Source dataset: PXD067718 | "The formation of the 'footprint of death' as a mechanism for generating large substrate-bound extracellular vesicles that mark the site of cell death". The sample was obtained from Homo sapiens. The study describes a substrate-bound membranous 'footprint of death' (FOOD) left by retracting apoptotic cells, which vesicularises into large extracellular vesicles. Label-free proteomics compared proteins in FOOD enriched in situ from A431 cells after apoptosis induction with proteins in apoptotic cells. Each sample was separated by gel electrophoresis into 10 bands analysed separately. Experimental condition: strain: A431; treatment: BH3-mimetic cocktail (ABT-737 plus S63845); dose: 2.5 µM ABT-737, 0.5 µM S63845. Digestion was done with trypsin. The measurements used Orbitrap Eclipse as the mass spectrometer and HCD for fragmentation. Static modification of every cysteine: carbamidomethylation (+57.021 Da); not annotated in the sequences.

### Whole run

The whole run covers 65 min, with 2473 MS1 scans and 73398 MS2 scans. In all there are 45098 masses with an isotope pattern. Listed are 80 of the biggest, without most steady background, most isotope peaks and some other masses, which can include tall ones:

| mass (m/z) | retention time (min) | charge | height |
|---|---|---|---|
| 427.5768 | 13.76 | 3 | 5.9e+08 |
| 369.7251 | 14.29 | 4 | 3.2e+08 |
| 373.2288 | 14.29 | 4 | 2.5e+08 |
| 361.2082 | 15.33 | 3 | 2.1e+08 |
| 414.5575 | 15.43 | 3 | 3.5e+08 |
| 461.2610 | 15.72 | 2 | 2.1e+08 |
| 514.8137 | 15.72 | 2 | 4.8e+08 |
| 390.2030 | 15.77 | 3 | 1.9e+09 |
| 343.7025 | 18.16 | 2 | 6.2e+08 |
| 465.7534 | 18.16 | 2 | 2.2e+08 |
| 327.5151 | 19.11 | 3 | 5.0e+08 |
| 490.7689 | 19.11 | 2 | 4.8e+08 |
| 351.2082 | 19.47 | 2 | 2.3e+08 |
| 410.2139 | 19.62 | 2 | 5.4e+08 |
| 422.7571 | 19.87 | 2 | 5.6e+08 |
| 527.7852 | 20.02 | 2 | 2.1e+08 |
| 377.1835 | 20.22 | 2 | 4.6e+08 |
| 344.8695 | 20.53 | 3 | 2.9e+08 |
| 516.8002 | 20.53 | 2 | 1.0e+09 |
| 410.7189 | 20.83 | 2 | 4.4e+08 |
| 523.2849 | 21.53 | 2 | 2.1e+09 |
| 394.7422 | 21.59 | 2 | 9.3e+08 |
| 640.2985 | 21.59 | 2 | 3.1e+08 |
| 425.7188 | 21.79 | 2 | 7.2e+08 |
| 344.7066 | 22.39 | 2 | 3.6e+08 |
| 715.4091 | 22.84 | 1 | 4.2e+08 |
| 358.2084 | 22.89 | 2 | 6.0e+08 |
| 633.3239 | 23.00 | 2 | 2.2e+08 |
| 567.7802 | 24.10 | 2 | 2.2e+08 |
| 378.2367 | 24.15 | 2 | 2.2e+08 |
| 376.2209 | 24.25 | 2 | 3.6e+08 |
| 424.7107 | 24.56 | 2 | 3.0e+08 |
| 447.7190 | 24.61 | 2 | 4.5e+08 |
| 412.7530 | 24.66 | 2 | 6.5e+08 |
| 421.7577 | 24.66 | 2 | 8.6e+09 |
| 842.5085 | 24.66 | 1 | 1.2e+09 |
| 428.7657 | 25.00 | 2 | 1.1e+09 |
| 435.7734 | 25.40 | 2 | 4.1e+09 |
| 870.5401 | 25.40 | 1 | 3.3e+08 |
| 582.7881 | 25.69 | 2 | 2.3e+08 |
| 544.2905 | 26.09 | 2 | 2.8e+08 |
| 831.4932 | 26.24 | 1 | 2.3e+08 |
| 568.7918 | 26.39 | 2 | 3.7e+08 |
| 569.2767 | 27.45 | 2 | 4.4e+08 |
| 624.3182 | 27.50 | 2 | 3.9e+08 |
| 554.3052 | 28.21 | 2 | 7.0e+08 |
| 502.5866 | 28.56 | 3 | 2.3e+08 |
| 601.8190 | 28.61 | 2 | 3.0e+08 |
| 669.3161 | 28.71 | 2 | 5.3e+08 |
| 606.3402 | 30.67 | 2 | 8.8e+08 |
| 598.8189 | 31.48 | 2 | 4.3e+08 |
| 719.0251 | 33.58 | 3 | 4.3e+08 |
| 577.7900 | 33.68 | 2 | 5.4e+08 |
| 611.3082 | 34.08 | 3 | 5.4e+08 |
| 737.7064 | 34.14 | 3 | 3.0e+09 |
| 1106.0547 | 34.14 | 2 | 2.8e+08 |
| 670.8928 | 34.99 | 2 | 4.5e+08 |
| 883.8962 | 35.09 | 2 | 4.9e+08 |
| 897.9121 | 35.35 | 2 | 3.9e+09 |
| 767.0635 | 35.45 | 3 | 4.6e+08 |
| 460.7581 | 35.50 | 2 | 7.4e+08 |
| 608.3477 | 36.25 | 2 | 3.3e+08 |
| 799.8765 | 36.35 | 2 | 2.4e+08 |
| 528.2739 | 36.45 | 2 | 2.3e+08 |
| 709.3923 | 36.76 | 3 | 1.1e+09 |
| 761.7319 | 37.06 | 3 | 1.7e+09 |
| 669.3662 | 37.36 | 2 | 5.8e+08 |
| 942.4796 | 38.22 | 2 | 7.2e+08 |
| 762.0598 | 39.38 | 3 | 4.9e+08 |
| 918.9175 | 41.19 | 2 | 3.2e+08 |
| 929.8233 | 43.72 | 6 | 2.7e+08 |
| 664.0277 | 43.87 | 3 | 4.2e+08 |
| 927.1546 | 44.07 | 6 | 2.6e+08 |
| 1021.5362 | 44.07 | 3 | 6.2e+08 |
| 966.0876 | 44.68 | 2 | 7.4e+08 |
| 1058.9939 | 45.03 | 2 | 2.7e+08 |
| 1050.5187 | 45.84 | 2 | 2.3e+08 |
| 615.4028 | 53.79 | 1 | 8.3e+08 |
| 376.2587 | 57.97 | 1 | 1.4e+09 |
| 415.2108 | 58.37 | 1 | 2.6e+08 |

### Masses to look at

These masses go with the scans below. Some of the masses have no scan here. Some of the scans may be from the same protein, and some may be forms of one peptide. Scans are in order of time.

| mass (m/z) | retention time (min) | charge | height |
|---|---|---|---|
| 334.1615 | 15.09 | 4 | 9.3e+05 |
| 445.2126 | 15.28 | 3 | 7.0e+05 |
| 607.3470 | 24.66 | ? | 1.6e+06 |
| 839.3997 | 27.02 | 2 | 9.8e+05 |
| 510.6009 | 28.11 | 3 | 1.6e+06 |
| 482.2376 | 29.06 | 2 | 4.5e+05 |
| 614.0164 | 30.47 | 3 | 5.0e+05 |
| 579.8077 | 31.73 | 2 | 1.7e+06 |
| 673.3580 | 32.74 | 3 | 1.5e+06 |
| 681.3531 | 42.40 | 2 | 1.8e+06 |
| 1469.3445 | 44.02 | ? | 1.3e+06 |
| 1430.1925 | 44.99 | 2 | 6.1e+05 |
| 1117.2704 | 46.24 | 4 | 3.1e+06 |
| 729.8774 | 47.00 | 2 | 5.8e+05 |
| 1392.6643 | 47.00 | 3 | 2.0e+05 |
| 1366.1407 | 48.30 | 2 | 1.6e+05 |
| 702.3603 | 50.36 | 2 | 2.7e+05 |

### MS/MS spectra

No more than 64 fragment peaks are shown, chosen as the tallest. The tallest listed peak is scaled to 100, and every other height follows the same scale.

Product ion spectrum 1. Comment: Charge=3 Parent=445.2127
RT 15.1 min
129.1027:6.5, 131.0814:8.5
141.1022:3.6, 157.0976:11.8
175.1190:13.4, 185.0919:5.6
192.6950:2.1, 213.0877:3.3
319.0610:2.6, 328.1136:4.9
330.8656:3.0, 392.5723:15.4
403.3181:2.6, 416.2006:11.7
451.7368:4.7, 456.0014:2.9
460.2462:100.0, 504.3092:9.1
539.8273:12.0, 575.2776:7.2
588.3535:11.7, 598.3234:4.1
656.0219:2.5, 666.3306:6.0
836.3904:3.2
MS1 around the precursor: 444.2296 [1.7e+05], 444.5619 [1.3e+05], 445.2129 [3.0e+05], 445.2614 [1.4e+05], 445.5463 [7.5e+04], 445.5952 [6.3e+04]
Ion assignments:
175.12	y1
666.33	y6
460.25	y8 2+
575.28	y10 2+
416.20	y11 3+
185.09	b2
451.74	y8-NH3 2+
157.10	a2
213.09	PD internal
328.11	PDD internal
Plausible peptides: {"SPDDPRPHGAER": "90%"}
Protein: AP-5 complex subunit sigma-1 (AP5S1, Q9NUS5)

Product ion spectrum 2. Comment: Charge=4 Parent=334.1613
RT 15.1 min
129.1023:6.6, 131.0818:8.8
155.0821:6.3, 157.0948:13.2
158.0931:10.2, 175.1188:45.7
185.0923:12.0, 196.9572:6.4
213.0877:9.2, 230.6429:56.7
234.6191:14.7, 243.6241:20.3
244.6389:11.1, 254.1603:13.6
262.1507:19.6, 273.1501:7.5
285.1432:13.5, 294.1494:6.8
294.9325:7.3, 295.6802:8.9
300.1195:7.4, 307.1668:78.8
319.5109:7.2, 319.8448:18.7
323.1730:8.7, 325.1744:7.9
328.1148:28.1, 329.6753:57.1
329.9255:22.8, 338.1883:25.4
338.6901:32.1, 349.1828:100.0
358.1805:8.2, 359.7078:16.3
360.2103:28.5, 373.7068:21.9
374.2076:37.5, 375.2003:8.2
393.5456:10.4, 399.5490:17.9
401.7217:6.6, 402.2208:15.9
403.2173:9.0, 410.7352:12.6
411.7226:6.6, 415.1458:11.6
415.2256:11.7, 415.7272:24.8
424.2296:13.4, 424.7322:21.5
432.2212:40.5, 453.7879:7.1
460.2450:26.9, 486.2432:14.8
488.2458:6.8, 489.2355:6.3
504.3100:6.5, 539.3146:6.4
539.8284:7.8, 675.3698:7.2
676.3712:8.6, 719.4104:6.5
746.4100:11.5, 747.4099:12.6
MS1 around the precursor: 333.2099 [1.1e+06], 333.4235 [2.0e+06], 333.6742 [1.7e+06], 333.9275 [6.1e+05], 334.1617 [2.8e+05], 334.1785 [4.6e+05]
Same neutral mass as scan 1, at another charge and at about the same time. The peaks in common include that scan's b2, y1 and y8 2+.
Ion assignments:
175.12	y1
375.20	y3
432.22	y4
285.14	y5 2+
411.72	y7 2+
460.25	y8 2+
307.17	y8 3+
185.09	b2
300.12	b3
415.15	b4
158.09	y1-NH3
157.09	a2
328.11	PDD internal
Plausible peptides: {"SPDDPRPHGAER": "99%"}
Protein: AP-5 complex subunit sigma-1 (AP5S1, Q9NUS5)

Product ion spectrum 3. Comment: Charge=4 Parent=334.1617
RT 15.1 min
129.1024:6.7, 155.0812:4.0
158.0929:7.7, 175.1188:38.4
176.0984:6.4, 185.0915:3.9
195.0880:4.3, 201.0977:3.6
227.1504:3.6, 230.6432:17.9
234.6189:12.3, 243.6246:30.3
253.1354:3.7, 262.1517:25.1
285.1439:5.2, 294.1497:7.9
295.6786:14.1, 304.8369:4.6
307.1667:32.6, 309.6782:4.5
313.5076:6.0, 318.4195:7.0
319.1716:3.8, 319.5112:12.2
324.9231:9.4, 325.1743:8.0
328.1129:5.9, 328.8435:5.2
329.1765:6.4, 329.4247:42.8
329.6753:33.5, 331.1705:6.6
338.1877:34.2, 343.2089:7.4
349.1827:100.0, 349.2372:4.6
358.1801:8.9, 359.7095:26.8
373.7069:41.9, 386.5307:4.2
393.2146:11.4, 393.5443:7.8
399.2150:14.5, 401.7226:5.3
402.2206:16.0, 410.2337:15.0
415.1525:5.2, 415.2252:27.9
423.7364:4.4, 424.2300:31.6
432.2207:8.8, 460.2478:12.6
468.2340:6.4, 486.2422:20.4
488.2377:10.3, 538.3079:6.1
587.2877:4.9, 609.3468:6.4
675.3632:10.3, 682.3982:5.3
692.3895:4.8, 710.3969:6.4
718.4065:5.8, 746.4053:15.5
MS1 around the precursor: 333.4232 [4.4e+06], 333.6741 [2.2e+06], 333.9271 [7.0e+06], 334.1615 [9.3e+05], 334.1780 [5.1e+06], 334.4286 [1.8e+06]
Same neutral mass as scan 1, in a different charge state and at about the same time. Shared peaks include that scan's b2, y1 and y8 2+.
Ion assignments:
175.12	y1
432.22	y4
285.14	y5 2+
460.25	y8 2+
307.17	y8 3+
185.09	b2
158.09	y1-NH3
Plausible peptides: {"SPDDPRPHGAER": "90%"}
Protein: AP-5 complex subunit sigma-1 (AP5S1, Q9NUS5)

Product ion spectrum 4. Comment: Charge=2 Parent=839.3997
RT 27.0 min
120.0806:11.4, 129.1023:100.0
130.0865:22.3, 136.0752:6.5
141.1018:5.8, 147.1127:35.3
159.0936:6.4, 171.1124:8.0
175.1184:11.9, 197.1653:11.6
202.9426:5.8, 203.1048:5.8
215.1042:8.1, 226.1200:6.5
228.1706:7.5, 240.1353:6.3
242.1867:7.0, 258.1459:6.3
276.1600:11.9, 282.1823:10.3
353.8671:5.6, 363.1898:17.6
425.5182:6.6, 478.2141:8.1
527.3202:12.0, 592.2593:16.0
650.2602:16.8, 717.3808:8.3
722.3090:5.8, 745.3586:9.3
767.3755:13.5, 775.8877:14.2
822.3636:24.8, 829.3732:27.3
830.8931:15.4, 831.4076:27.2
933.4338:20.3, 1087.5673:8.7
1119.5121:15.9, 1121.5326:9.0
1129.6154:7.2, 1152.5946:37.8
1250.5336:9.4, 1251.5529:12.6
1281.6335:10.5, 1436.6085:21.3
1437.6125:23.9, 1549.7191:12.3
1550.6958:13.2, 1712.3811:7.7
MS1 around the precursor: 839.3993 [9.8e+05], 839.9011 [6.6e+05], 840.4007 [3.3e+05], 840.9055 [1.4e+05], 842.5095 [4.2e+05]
Ion assignments:
147.11	y1
276.16	y2
363.19	y3
478.21	y4
592.26	y5
933.43	y8
1119.51	y9
1250.53	y10
1436.61	y12
1549.72	y13
242.19	b2
745.36	b6
129.10	y1-H2O
130.09	y1-NH3
258.15	y2-H2O
282.18	b3-NH3
717.38	a6
830.89	parent-NH3 2+
159.09	Imm-W
1437.61	y12 M+1
Plausible peptides: {"KLGEMWNNLNDSEK": "99%"}
Protein: High mobility group protein B3 (HMGB3, O15347)

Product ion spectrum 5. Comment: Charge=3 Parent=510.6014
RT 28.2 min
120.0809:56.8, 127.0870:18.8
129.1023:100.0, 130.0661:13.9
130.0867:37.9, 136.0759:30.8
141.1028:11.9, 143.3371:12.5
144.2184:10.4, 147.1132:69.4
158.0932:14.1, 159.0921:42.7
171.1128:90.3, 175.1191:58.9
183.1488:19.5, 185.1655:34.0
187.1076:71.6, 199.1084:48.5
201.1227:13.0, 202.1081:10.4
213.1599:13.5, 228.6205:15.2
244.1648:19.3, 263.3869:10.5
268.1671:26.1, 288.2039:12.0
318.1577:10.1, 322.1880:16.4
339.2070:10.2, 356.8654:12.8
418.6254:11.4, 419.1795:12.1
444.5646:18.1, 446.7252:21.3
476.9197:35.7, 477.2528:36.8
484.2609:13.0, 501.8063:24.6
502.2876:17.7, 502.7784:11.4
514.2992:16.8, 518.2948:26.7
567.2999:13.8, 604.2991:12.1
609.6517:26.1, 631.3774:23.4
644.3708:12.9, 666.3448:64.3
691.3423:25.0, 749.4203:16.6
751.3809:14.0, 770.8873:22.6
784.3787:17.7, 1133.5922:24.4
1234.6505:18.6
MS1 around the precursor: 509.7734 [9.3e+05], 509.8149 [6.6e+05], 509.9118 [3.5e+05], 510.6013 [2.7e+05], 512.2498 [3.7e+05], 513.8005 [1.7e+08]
Ion assignments:
147.11	y1
518.29	y4
631.38	y5
1133.59	y9
567.30	y9 2+
1234.65	y10
666.34	y11 2+
476.92	y12 3+
199.11	b2
129.10	y1-H2O
130.09	y1-NH3
130.07	y2-NH3 2+
171.11	a2
268.17	a3
477.25	y12 3+ M+1
Plausible peptides: {"TPPTMEEILKNEK": "99%"}
Protein: NADH dehydrogenase [ubiquinone] 1 alpha subcomplex assembly factor 2 (NDUFAF2, Q8N183)

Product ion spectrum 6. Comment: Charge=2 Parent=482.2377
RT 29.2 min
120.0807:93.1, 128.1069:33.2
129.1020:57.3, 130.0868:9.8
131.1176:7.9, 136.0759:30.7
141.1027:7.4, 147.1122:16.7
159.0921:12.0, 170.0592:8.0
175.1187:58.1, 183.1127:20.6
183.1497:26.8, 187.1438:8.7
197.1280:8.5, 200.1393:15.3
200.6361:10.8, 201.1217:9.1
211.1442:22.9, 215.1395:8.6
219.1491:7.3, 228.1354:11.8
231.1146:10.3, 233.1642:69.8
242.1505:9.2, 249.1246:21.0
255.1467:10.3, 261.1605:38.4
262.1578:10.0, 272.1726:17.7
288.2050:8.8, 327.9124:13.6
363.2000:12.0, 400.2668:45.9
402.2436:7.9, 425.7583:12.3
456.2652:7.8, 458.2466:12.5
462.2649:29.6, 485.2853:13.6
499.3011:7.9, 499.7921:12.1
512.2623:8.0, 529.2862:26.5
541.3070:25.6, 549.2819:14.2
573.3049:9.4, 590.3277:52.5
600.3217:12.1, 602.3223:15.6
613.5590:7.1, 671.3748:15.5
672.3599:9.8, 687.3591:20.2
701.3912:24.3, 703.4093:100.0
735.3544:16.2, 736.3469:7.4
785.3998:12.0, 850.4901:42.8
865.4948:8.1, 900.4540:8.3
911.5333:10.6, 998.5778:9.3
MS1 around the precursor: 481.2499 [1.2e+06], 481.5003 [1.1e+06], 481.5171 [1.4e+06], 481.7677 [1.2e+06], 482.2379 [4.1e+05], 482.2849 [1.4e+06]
Ion assignments:
175.12	y1
272.17	y2
458.25	y3
529.29	y4
600.32	y5
687.36	y6
255.15	y2-NH3
512.26	y4-NH3
249.12	a2
120.08	Imm-F
159.09	Imm-W
Plausible peptides: {"EFSAAWPR": "99%"}
Protein: AP-5 complex subunit sigma-1 (AP5S1, Q9NUS5)

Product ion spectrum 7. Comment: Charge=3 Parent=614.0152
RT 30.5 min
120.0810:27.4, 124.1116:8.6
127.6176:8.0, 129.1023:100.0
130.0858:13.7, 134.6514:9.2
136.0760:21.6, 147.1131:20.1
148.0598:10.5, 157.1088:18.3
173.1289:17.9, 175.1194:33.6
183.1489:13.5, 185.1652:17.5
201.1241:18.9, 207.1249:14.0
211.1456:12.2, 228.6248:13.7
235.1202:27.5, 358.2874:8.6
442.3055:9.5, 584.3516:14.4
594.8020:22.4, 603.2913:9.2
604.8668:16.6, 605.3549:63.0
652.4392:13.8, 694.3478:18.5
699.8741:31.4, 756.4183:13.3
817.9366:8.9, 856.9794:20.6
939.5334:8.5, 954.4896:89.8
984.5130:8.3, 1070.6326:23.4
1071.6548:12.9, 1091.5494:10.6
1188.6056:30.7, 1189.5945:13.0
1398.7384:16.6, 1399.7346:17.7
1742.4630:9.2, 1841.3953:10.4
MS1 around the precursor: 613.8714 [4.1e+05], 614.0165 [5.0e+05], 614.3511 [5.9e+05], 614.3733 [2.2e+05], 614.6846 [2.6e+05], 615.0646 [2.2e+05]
Ion assignments:
148.06	y1
954.49	y8
1091.55	y9
1188.61	y10
594.80	y10 2+
1398.74	y12
699.87	y12 2+
756.42	y13 2+
442.31	b4
652.44	b6
694.35	PVRPED internal
1399.73	y12 M+1
Plausible peptides: {"KSIIPLPHPVRPEDIE": "90%"}
Protein: N-alpha-acetyltransferase 20 (NAA20, P61599)

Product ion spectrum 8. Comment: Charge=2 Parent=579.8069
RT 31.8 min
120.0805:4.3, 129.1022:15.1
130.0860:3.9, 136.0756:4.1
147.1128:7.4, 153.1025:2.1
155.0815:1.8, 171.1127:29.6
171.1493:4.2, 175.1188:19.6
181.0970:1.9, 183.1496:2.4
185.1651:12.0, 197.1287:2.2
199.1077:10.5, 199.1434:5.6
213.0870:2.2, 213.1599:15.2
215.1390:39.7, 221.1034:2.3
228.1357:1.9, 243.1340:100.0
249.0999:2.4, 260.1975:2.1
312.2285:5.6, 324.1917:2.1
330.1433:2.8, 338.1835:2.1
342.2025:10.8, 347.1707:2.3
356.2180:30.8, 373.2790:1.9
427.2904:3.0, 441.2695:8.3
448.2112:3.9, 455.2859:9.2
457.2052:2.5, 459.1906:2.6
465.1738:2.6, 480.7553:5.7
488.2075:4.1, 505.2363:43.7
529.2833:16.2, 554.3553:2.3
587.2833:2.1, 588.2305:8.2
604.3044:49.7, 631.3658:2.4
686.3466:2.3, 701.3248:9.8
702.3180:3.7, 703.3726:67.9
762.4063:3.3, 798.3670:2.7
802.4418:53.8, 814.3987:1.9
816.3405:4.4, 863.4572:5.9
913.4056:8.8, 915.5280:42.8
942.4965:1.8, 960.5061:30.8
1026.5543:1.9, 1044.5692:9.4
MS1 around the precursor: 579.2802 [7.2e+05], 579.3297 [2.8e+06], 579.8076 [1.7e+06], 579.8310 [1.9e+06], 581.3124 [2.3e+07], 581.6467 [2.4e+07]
Against scan 5, the neutral mass is about 371.18 Da lighter. Shared peaks include that scan's b2 and y1. Shifted by that mass, divided by the ion's charge: scan 5's y5 to 260.20 (y2 here), y9 to 762.41 (y6 here), y10 to 863.46 (y7 here), y11 2+ to 480.76 (y8 2+ here).
Ion assignments:
147.11	y1
260.20	y2
373.28	y3
631.37	y5
762.41	y6
863.46	y7
960.51	y8
480.76	y8 2+
529.28	y9 2+
199.11	b2
129.10	y1-H2O
130.09	y1-NH3
942.50	y8-H2O
181.10	b2-H2O
171.11	a2
Plausible peptides: {"TPPTMEEILK": "99%"}
Protein: NADH dehydrogenase [ubiquinone] 1 alpha subcomplex assembly factor 2 (NDUFAF2, Q8N183)

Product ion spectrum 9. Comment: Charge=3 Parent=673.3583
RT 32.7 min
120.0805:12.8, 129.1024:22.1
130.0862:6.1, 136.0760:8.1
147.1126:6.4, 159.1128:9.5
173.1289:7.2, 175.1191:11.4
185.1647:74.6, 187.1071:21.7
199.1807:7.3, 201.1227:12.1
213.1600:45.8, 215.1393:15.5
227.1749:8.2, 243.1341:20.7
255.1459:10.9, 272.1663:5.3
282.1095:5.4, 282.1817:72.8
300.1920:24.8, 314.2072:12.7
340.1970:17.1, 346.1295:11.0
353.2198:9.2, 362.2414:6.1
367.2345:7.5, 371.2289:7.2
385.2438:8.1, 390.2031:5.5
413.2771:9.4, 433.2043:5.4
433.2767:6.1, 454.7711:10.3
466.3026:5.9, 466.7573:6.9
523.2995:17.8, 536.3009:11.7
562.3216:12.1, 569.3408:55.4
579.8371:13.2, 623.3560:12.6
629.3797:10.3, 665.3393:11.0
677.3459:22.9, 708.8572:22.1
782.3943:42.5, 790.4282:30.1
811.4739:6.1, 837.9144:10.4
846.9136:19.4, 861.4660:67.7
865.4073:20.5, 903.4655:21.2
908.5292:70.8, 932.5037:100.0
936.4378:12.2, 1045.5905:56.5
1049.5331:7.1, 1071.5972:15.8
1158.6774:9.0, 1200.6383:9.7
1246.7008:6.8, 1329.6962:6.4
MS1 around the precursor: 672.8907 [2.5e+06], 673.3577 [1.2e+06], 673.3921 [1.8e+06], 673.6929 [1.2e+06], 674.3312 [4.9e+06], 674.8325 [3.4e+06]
Ion assignments:
175.12	y1
569.34	y5
811.47	y7
908.53	y8
454.77	y8 2+
1071.60	y9
536.30	y9 2+
1200.64	y10
1329.70	y11
665.34	y11 2+
708.86	y12 2+
782.39	y13 2+
846.91	y14 2+
903.47	y15 2+
213.16	b2
837.91	y14-H2O 2+
185.16	a2
340.20	PNK internal
390.20	IEF internal
120.08	Imm-F
136.08	Imm-Y
Plausible peptides: {"LVIEFSEEYPNKPPTVR": "99%"}
Protein: Ubiquitin-conjugating enzyme E2 B (UBE2B, P63146)
Likely interfering peptide: VSILAAIDEASKK (2+), giving y1 147.11, b2 187.11, b3 300.19, y3 362.24, b4 413.28, y4 433.28, y5 562.32, y6 677.35, y7 790.43, y8 861.47, y9 932.50, y10 1045.59, y11 1158.68

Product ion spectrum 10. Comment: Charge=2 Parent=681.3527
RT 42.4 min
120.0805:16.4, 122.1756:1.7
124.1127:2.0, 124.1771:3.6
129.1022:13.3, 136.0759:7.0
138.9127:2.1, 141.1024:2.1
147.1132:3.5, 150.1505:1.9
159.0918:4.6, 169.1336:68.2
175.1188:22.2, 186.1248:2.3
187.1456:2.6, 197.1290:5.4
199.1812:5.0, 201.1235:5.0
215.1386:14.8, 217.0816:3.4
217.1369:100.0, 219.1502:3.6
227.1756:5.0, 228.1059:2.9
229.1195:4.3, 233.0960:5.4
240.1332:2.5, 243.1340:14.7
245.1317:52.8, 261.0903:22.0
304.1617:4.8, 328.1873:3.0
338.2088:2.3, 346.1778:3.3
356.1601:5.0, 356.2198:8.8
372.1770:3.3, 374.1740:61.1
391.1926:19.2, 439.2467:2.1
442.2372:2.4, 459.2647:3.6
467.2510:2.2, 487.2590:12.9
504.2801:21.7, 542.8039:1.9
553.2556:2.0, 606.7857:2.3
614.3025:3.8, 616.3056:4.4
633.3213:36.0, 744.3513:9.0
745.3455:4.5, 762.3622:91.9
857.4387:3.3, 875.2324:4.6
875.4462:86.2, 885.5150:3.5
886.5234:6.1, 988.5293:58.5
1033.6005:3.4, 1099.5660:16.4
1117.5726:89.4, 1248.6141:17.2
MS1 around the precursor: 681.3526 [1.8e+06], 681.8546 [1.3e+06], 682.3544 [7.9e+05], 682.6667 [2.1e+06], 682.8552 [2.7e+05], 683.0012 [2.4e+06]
Ion assignments:
175.12	y1
304.16	y2
391.19	y3
504.28	y4
633.32	y5
762.36	y6
875.45	y7
988.53	y8
1117.57	y9
1248.61	y10
245.13	b2
374.17	b3
487.26	b4
744.35	y6-H2O
857.44	y7-H2O
1099.57	y9-H2O
356.16	b3-H2O
217.14	a2
346.18	a3
459.26	a4
199.18	LL-CO internal
201.12	IS internal
215.14	EL-CO internal
217.08	SE internal
227.18	LL internal
233.10	ME-CO internal
243.13	EL internal
261.09	ME internal
338.21	ELL-H2O internal
356.22	ELL internal
372.18	LEE internal
Plausible peptides: {"LMELLEEISER": "99%"}
Protein: N-alpha-acetyltransferase 20 (NAA20, P61599)

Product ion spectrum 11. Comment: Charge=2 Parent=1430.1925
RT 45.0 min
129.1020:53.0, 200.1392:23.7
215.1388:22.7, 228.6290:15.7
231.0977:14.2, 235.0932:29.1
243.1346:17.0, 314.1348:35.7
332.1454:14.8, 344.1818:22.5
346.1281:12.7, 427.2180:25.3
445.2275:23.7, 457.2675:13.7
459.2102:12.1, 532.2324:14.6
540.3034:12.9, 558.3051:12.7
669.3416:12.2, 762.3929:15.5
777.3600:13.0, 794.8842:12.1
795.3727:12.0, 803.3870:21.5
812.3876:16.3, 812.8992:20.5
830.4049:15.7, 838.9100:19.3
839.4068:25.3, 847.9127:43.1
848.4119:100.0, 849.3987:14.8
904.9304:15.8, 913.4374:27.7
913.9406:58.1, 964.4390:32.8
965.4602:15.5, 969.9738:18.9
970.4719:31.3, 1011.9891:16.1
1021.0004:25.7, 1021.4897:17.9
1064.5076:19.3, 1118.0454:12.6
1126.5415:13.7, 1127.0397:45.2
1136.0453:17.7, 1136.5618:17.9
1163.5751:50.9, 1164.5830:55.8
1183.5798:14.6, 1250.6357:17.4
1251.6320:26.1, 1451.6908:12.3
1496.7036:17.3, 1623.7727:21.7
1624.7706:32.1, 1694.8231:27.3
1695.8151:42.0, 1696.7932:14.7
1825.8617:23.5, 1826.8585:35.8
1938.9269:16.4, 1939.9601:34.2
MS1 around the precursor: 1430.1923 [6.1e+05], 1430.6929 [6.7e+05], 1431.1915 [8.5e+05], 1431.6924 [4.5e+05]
Ion assignments:
235.09	y2
1696.79	y17
200.14	b2
558.31	b6
762.39	b8
1064.51	b12
1163.58	b13
1250.64	b14
1451.69	b17
1623.77	b19
812.39	b19 2+
1694.82	b20
847.91	b20 2+
1825.86	b21
913.44	b21 2+
1938.93	b22
969.97	b22 2+
346.13	y3-H2O
459.21	y4-H2O
540.30	b6-H2O
803.39	b19-H2O 2+
838.91	b20-H2O 2+
839.41	b20-NH3 2+
904.93	b21-NH3 2+
1011.99	b23-NH3 2+
1126.54	b25-H2O 2+
1127.04	b25-NH3 2+
1183.58	b26-NH3 2+
314.13	TET-H2O internal
332.15	TET internal
344.18	ITE internal
445.23	ITET internal
457.27	ETII internal
913.94	b21 2+ M+1
970.47	b22 2+ M+1
1164.58	b13 M+1
1251.63	b14 M+1
1624.77	b19 M+1
1695.82	b20 M+1
1826.86	b21 M+1
Plausible peptides: {"KAPGFGGFGSSAVSGGSTAAMITETIIETD": "90%"}
Protein: Coatomer subunit delta (ARCN1, P48444)

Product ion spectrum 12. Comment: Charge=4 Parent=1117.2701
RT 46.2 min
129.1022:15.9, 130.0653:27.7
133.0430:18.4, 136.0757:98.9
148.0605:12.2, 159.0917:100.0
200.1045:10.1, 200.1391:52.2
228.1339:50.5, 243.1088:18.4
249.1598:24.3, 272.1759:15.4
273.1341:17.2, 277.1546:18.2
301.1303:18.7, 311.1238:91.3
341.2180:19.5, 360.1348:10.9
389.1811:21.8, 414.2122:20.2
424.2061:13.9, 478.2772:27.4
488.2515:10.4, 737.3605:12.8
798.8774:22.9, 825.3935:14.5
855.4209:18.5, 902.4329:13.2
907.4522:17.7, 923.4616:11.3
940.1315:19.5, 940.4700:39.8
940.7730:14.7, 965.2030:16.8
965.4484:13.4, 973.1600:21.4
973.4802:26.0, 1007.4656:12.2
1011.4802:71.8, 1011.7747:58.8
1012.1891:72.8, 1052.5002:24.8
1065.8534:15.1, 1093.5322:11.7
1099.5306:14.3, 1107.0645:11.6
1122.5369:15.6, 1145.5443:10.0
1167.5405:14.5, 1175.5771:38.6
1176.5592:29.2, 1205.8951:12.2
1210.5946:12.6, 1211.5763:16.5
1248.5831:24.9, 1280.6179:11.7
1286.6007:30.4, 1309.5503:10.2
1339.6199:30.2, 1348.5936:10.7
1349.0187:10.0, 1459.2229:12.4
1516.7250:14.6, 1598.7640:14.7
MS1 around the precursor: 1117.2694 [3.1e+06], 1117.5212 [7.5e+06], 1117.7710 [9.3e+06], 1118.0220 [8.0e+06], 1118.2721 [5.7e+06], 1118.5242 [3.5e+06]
Ion assignments:
148.06	y1
311.12	y2
424.21	y3
228.13	b2
341.22	b3
478.28	b4
737.36	b7
923.46	b9
1052.50	b10
1339.62	b13
798.88	b15 2+
855.42	b16 2+
940.47	b18 2+
1175.58	b21 2+
902.43	b24 3+
940.13	b25 3+
1459.22	b26 2+
973.16	b26 3+
1516.73	b27 2+
1011.48	b27 3+
1065.85	b28 3+
1099.53	b29 3+
200.14	a2
200.10	AQ internal
243.11	QN internal
249.16	IY-CO internal
273.13	NW-CO internal
277.15	IY internal
301.13	NW internal
360.13	CAQ internal
414.21	NWI internal
133.04	Imm-C(cam)
136.08	Imm-Y
159.09	Imm-W
Plausible peptides: {"NIIHGSDSVESAEKEIGLWFHPEELVDYTSCAQNWIYE": "99%"}
Protein: Nucleoside diphosphate kinase A (NME1, P15531)

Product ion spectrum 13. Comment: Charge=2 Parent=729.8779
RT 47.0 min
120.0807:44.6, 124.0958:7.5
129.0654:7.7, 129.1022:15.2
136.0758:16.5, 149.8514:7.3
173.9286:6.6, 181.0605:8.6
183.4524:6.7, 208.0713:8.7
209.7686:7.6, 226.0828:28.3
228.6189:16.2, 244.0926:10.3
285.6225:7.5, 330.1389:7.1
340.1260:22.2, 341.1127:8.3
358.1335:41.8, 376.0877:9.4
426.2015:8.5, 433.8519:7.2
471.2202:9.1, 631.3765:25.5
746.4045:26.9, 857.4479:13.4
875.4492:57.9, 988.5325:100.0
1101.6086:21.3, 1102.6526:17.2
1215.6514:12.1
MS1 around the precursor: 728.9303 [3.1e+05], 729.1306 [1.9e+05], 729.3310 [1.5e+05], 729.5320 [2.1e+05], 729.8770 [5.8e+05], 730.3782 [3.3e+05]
Ion assignments:
631.38	y5
746.40	y6
875.45	y7
988.53	y8
1101.61	y9
1215.65	y10
244.09	b2
358.13	b3
471.22	b4
857.45	y7-H2O
226.08	b2-H2O
340.13	b3-H2O
341.11	b3-NH3
129.07	a1
330.14	a3
Plausible peptides: {"[+42.0106]-NSNILEDLETLR": "85%", "something else": "15%"}
Protein: Coatomer subunit delta (ARCN1, P48444)

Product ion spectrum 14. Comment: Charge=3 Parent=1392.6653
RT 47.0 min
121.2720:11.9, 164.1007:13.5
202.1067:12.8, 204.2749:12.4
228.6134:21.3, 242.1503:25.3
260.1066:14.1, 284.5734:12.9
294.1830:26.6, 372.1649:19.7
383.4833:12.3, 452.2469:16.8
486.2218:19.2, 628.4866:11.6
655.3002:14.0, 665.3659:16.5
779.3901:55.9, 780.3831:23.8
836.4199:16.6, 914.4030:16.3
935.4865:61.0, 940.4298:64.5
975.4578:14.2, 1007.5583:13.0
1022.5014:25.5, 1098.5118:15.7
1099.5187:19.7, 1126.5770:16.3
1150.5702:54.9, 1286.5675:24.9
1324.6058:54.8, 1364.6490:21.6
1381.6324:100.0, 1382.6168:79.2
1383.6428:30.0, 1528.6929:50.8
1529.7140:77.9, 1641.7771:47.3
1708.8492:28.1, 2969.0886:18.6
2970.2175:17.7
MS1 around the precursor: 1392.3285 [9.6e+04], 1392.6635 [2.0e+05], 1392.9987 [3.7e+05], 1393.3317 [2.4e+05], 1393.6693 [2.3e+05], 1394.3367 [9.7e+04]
Ion assignments:
294.18	y2
452.25	y4
940.43	y8
1098.51	y10
1324.61	y12
1381.63	y13
1528.69	y14
1641.78	y15
242.15	b2
486.22	b4
779.39	b7
836.42	b8
935.49	b9
1022.50	b10
1150.57	b12
260.11	MQ internal
372.16	WNA internal
655.30	PSENNI internal
1099.52	y10 M+1
Plausible peptides: {"LQEDPPVGVSGAPSENNIMQWNAVIFGPEGTPFEDGTFK at M+1": "85%", "something else": "15%"}
Protein: Ubiquitin-conjugating enzyme E2 B (UBE2B, P63146)

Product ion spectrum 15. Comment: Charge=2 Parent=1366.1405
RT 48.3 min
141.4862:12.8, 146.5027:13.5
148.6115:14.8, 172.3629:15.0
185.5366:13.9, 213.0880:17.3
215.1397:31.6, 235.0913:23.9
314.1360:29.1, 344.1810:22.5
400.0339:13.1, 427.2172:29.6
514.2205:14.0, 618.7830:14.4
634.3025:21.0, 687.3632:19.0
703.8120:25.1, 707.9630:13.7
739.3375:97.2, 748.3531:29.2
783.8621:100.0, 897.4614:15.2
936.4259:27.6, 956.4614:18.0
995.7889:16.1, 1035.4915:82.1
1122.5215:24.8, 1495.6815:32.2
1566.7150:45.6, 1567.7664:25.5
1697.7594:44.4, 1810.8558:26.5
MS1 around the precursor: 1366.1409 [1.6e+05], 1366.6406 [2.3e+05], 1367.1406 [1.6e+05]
Against scan 11, the neutral mass is about 128.10 Da lighter. Shared peaks include that scan's y2. Shifted by that mass: scan 11's b8 to 634.30 (b7 here), b13 to 1035.49 (b12 here), b14 to 1122.52 (b13 here), b19 to 1495.68 (b18 here), b20 to 1566.72 (b19 here).
Ion assignments:
235.09	y2
634.30	b7
936.43	b11
1035.49	b12
1122.52	b13
1495.68	b18
1566.72	b19
1697.76	b20
1810.86	b21
344.18	ITE internal
Plausible peptides: {"APGFGGFGSSAVSGGSTAAMITETIIETD": "85%", "PAGFGGFGSSAVSGGSTAAMITETIIETD": "5%"}
Protein: Coatomer subunit delta (ARCN1, P48444)

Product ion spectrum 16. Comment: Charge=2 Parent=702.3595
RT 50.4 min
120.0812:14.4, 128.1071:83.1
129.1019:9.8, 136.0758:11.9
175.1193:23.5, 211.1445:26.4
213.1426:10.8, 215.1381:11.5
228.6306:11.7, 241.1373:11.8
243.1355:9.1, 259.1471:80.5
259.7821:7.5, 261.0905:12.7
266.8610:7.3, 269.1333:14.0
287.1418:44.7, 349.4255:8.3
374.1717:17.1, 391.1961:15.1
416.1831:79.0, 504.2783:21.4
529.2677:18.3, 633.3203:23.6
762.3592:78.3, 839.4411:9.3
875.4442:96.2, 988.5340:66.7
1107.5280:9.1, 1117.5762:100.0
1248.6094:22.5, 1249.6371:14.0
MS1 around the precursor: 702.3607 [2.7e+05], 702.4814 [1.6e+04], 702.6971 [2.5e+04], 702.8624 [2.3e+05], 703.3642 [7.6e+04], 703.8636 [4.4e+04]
Against scan 10, this peptide measures about 42.01 Da heavier. Recurring here: scan 10's y3, y4, y5, y6, y7, y8, y9 and y10. Moved by the same mass: scan 10's b2 to 287.14, b3 to 416.18, b4 to 529.27.
Ion assignments:
175.12	y1
391.20	y3
504.28	y4
633.32	y5
762.36	y6
875.44	y7
988.53	y8
1117.58	y9
1248.61	y10
287.14	b2
416.18	b3
529.27	b4
374.17	y3-NH3
269.13	b2-H2O
128.11	a1
259.15	a2
215.14	EL-CO internal
243.14	EL internal
261.09	ME internal
Plausible peptides: {"[+42.0106]-LMELLEEISER": "85%", "something else": "15%"}
Protein: N-alpha-acetyltransferase 20 (NAA20, P61599)

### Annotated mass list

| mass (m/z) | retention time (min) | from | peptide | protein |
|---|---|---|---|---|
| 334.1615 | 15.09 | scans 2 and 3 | SPDDPRPHGAER | AP5S1 |
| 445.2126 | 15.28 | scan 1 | SPDDPRPHGAER | AP5S1 |
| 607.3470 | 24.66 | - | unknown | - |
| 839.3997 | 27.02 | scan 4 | KLGEMWNNLNDSEK | HMGB3 |
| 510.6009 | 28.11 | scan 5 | TPPTMEEILKNEK | NDUFAF2 |
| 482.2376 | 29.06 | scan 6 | EFSAAWPR | AP5S1 |
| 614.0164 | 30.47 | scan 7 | KSIIPLPHPVRPEDIE | NAA20 |
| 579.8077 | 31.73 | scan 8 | TPPTMEEILK | NDUFAF2 |
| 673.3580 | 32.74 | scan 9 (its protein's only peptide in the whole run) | LVIEFSEEYPNKPPTVR | UBE2B (rests on one peptide) |
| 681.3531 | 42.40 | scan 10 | LMELLEEISER | NAA20 |
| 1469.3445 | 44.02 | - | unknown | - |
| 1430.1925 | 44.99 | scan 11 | KAPGFGGFGSSAVSGGSTAAMITETIIETD | ARCN1 |
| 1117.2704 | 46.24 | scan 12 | NIIHGSDSVESAEKEIGLWFHPEELVDYTSCAQNWIYE | NME1 |
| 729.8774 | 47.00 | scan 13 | [+42.0106]-NSNILEDLETLR | ARCN1 |
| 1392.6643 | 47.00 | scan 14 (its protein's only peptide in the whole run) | LQEDPPVGVSGAPSENNIMQWNAVIFGPEGTPFEDGTFK at M+1 | UBE2B (rests on one peptide) |
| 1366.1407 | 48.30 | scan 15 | APGFGGFGSSAVSGGSTAAMITETIIETD | ARCN1 |
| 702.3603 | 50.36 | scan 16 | [+42.0106]-LMELLEEISER | NAA20 |

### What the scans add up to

- Scans 1, 2, 3 and 6: 2 peptides of AP-5 complex subunit sigma-1 (AP5S1, Q9NUS5). These scans cover residues 34-45 and 193-200 of its 200 residues.
- Scans 5 and 8: 2 peptides of NADH dehydrogenase [ubiquinone] 1 alpha subcomplex assembly factor 2 (NDUFAF2, Q8N183). These scans cover residues 81-93 of its 169 residues.
- Scans 7, 10 and 16: 2 peptides of N-alpha-acetyltransferase 20 (NAA20, P61599). These scans cover residues 92-102 and 163-178 of its 178 residues.
- Scans 9 and 14: 2 peptides of Ubiquitin-conjugating enzyme E2 B (UBE2B, P63146). These scans cover residues 16-71 of its 152 residues.
- Scans 11, 13 and 15: 3 peptides of Coatomer subunit delta (ARCN1, P48444). These scans cover residues 73-84 and 179-208 of its 511 residues.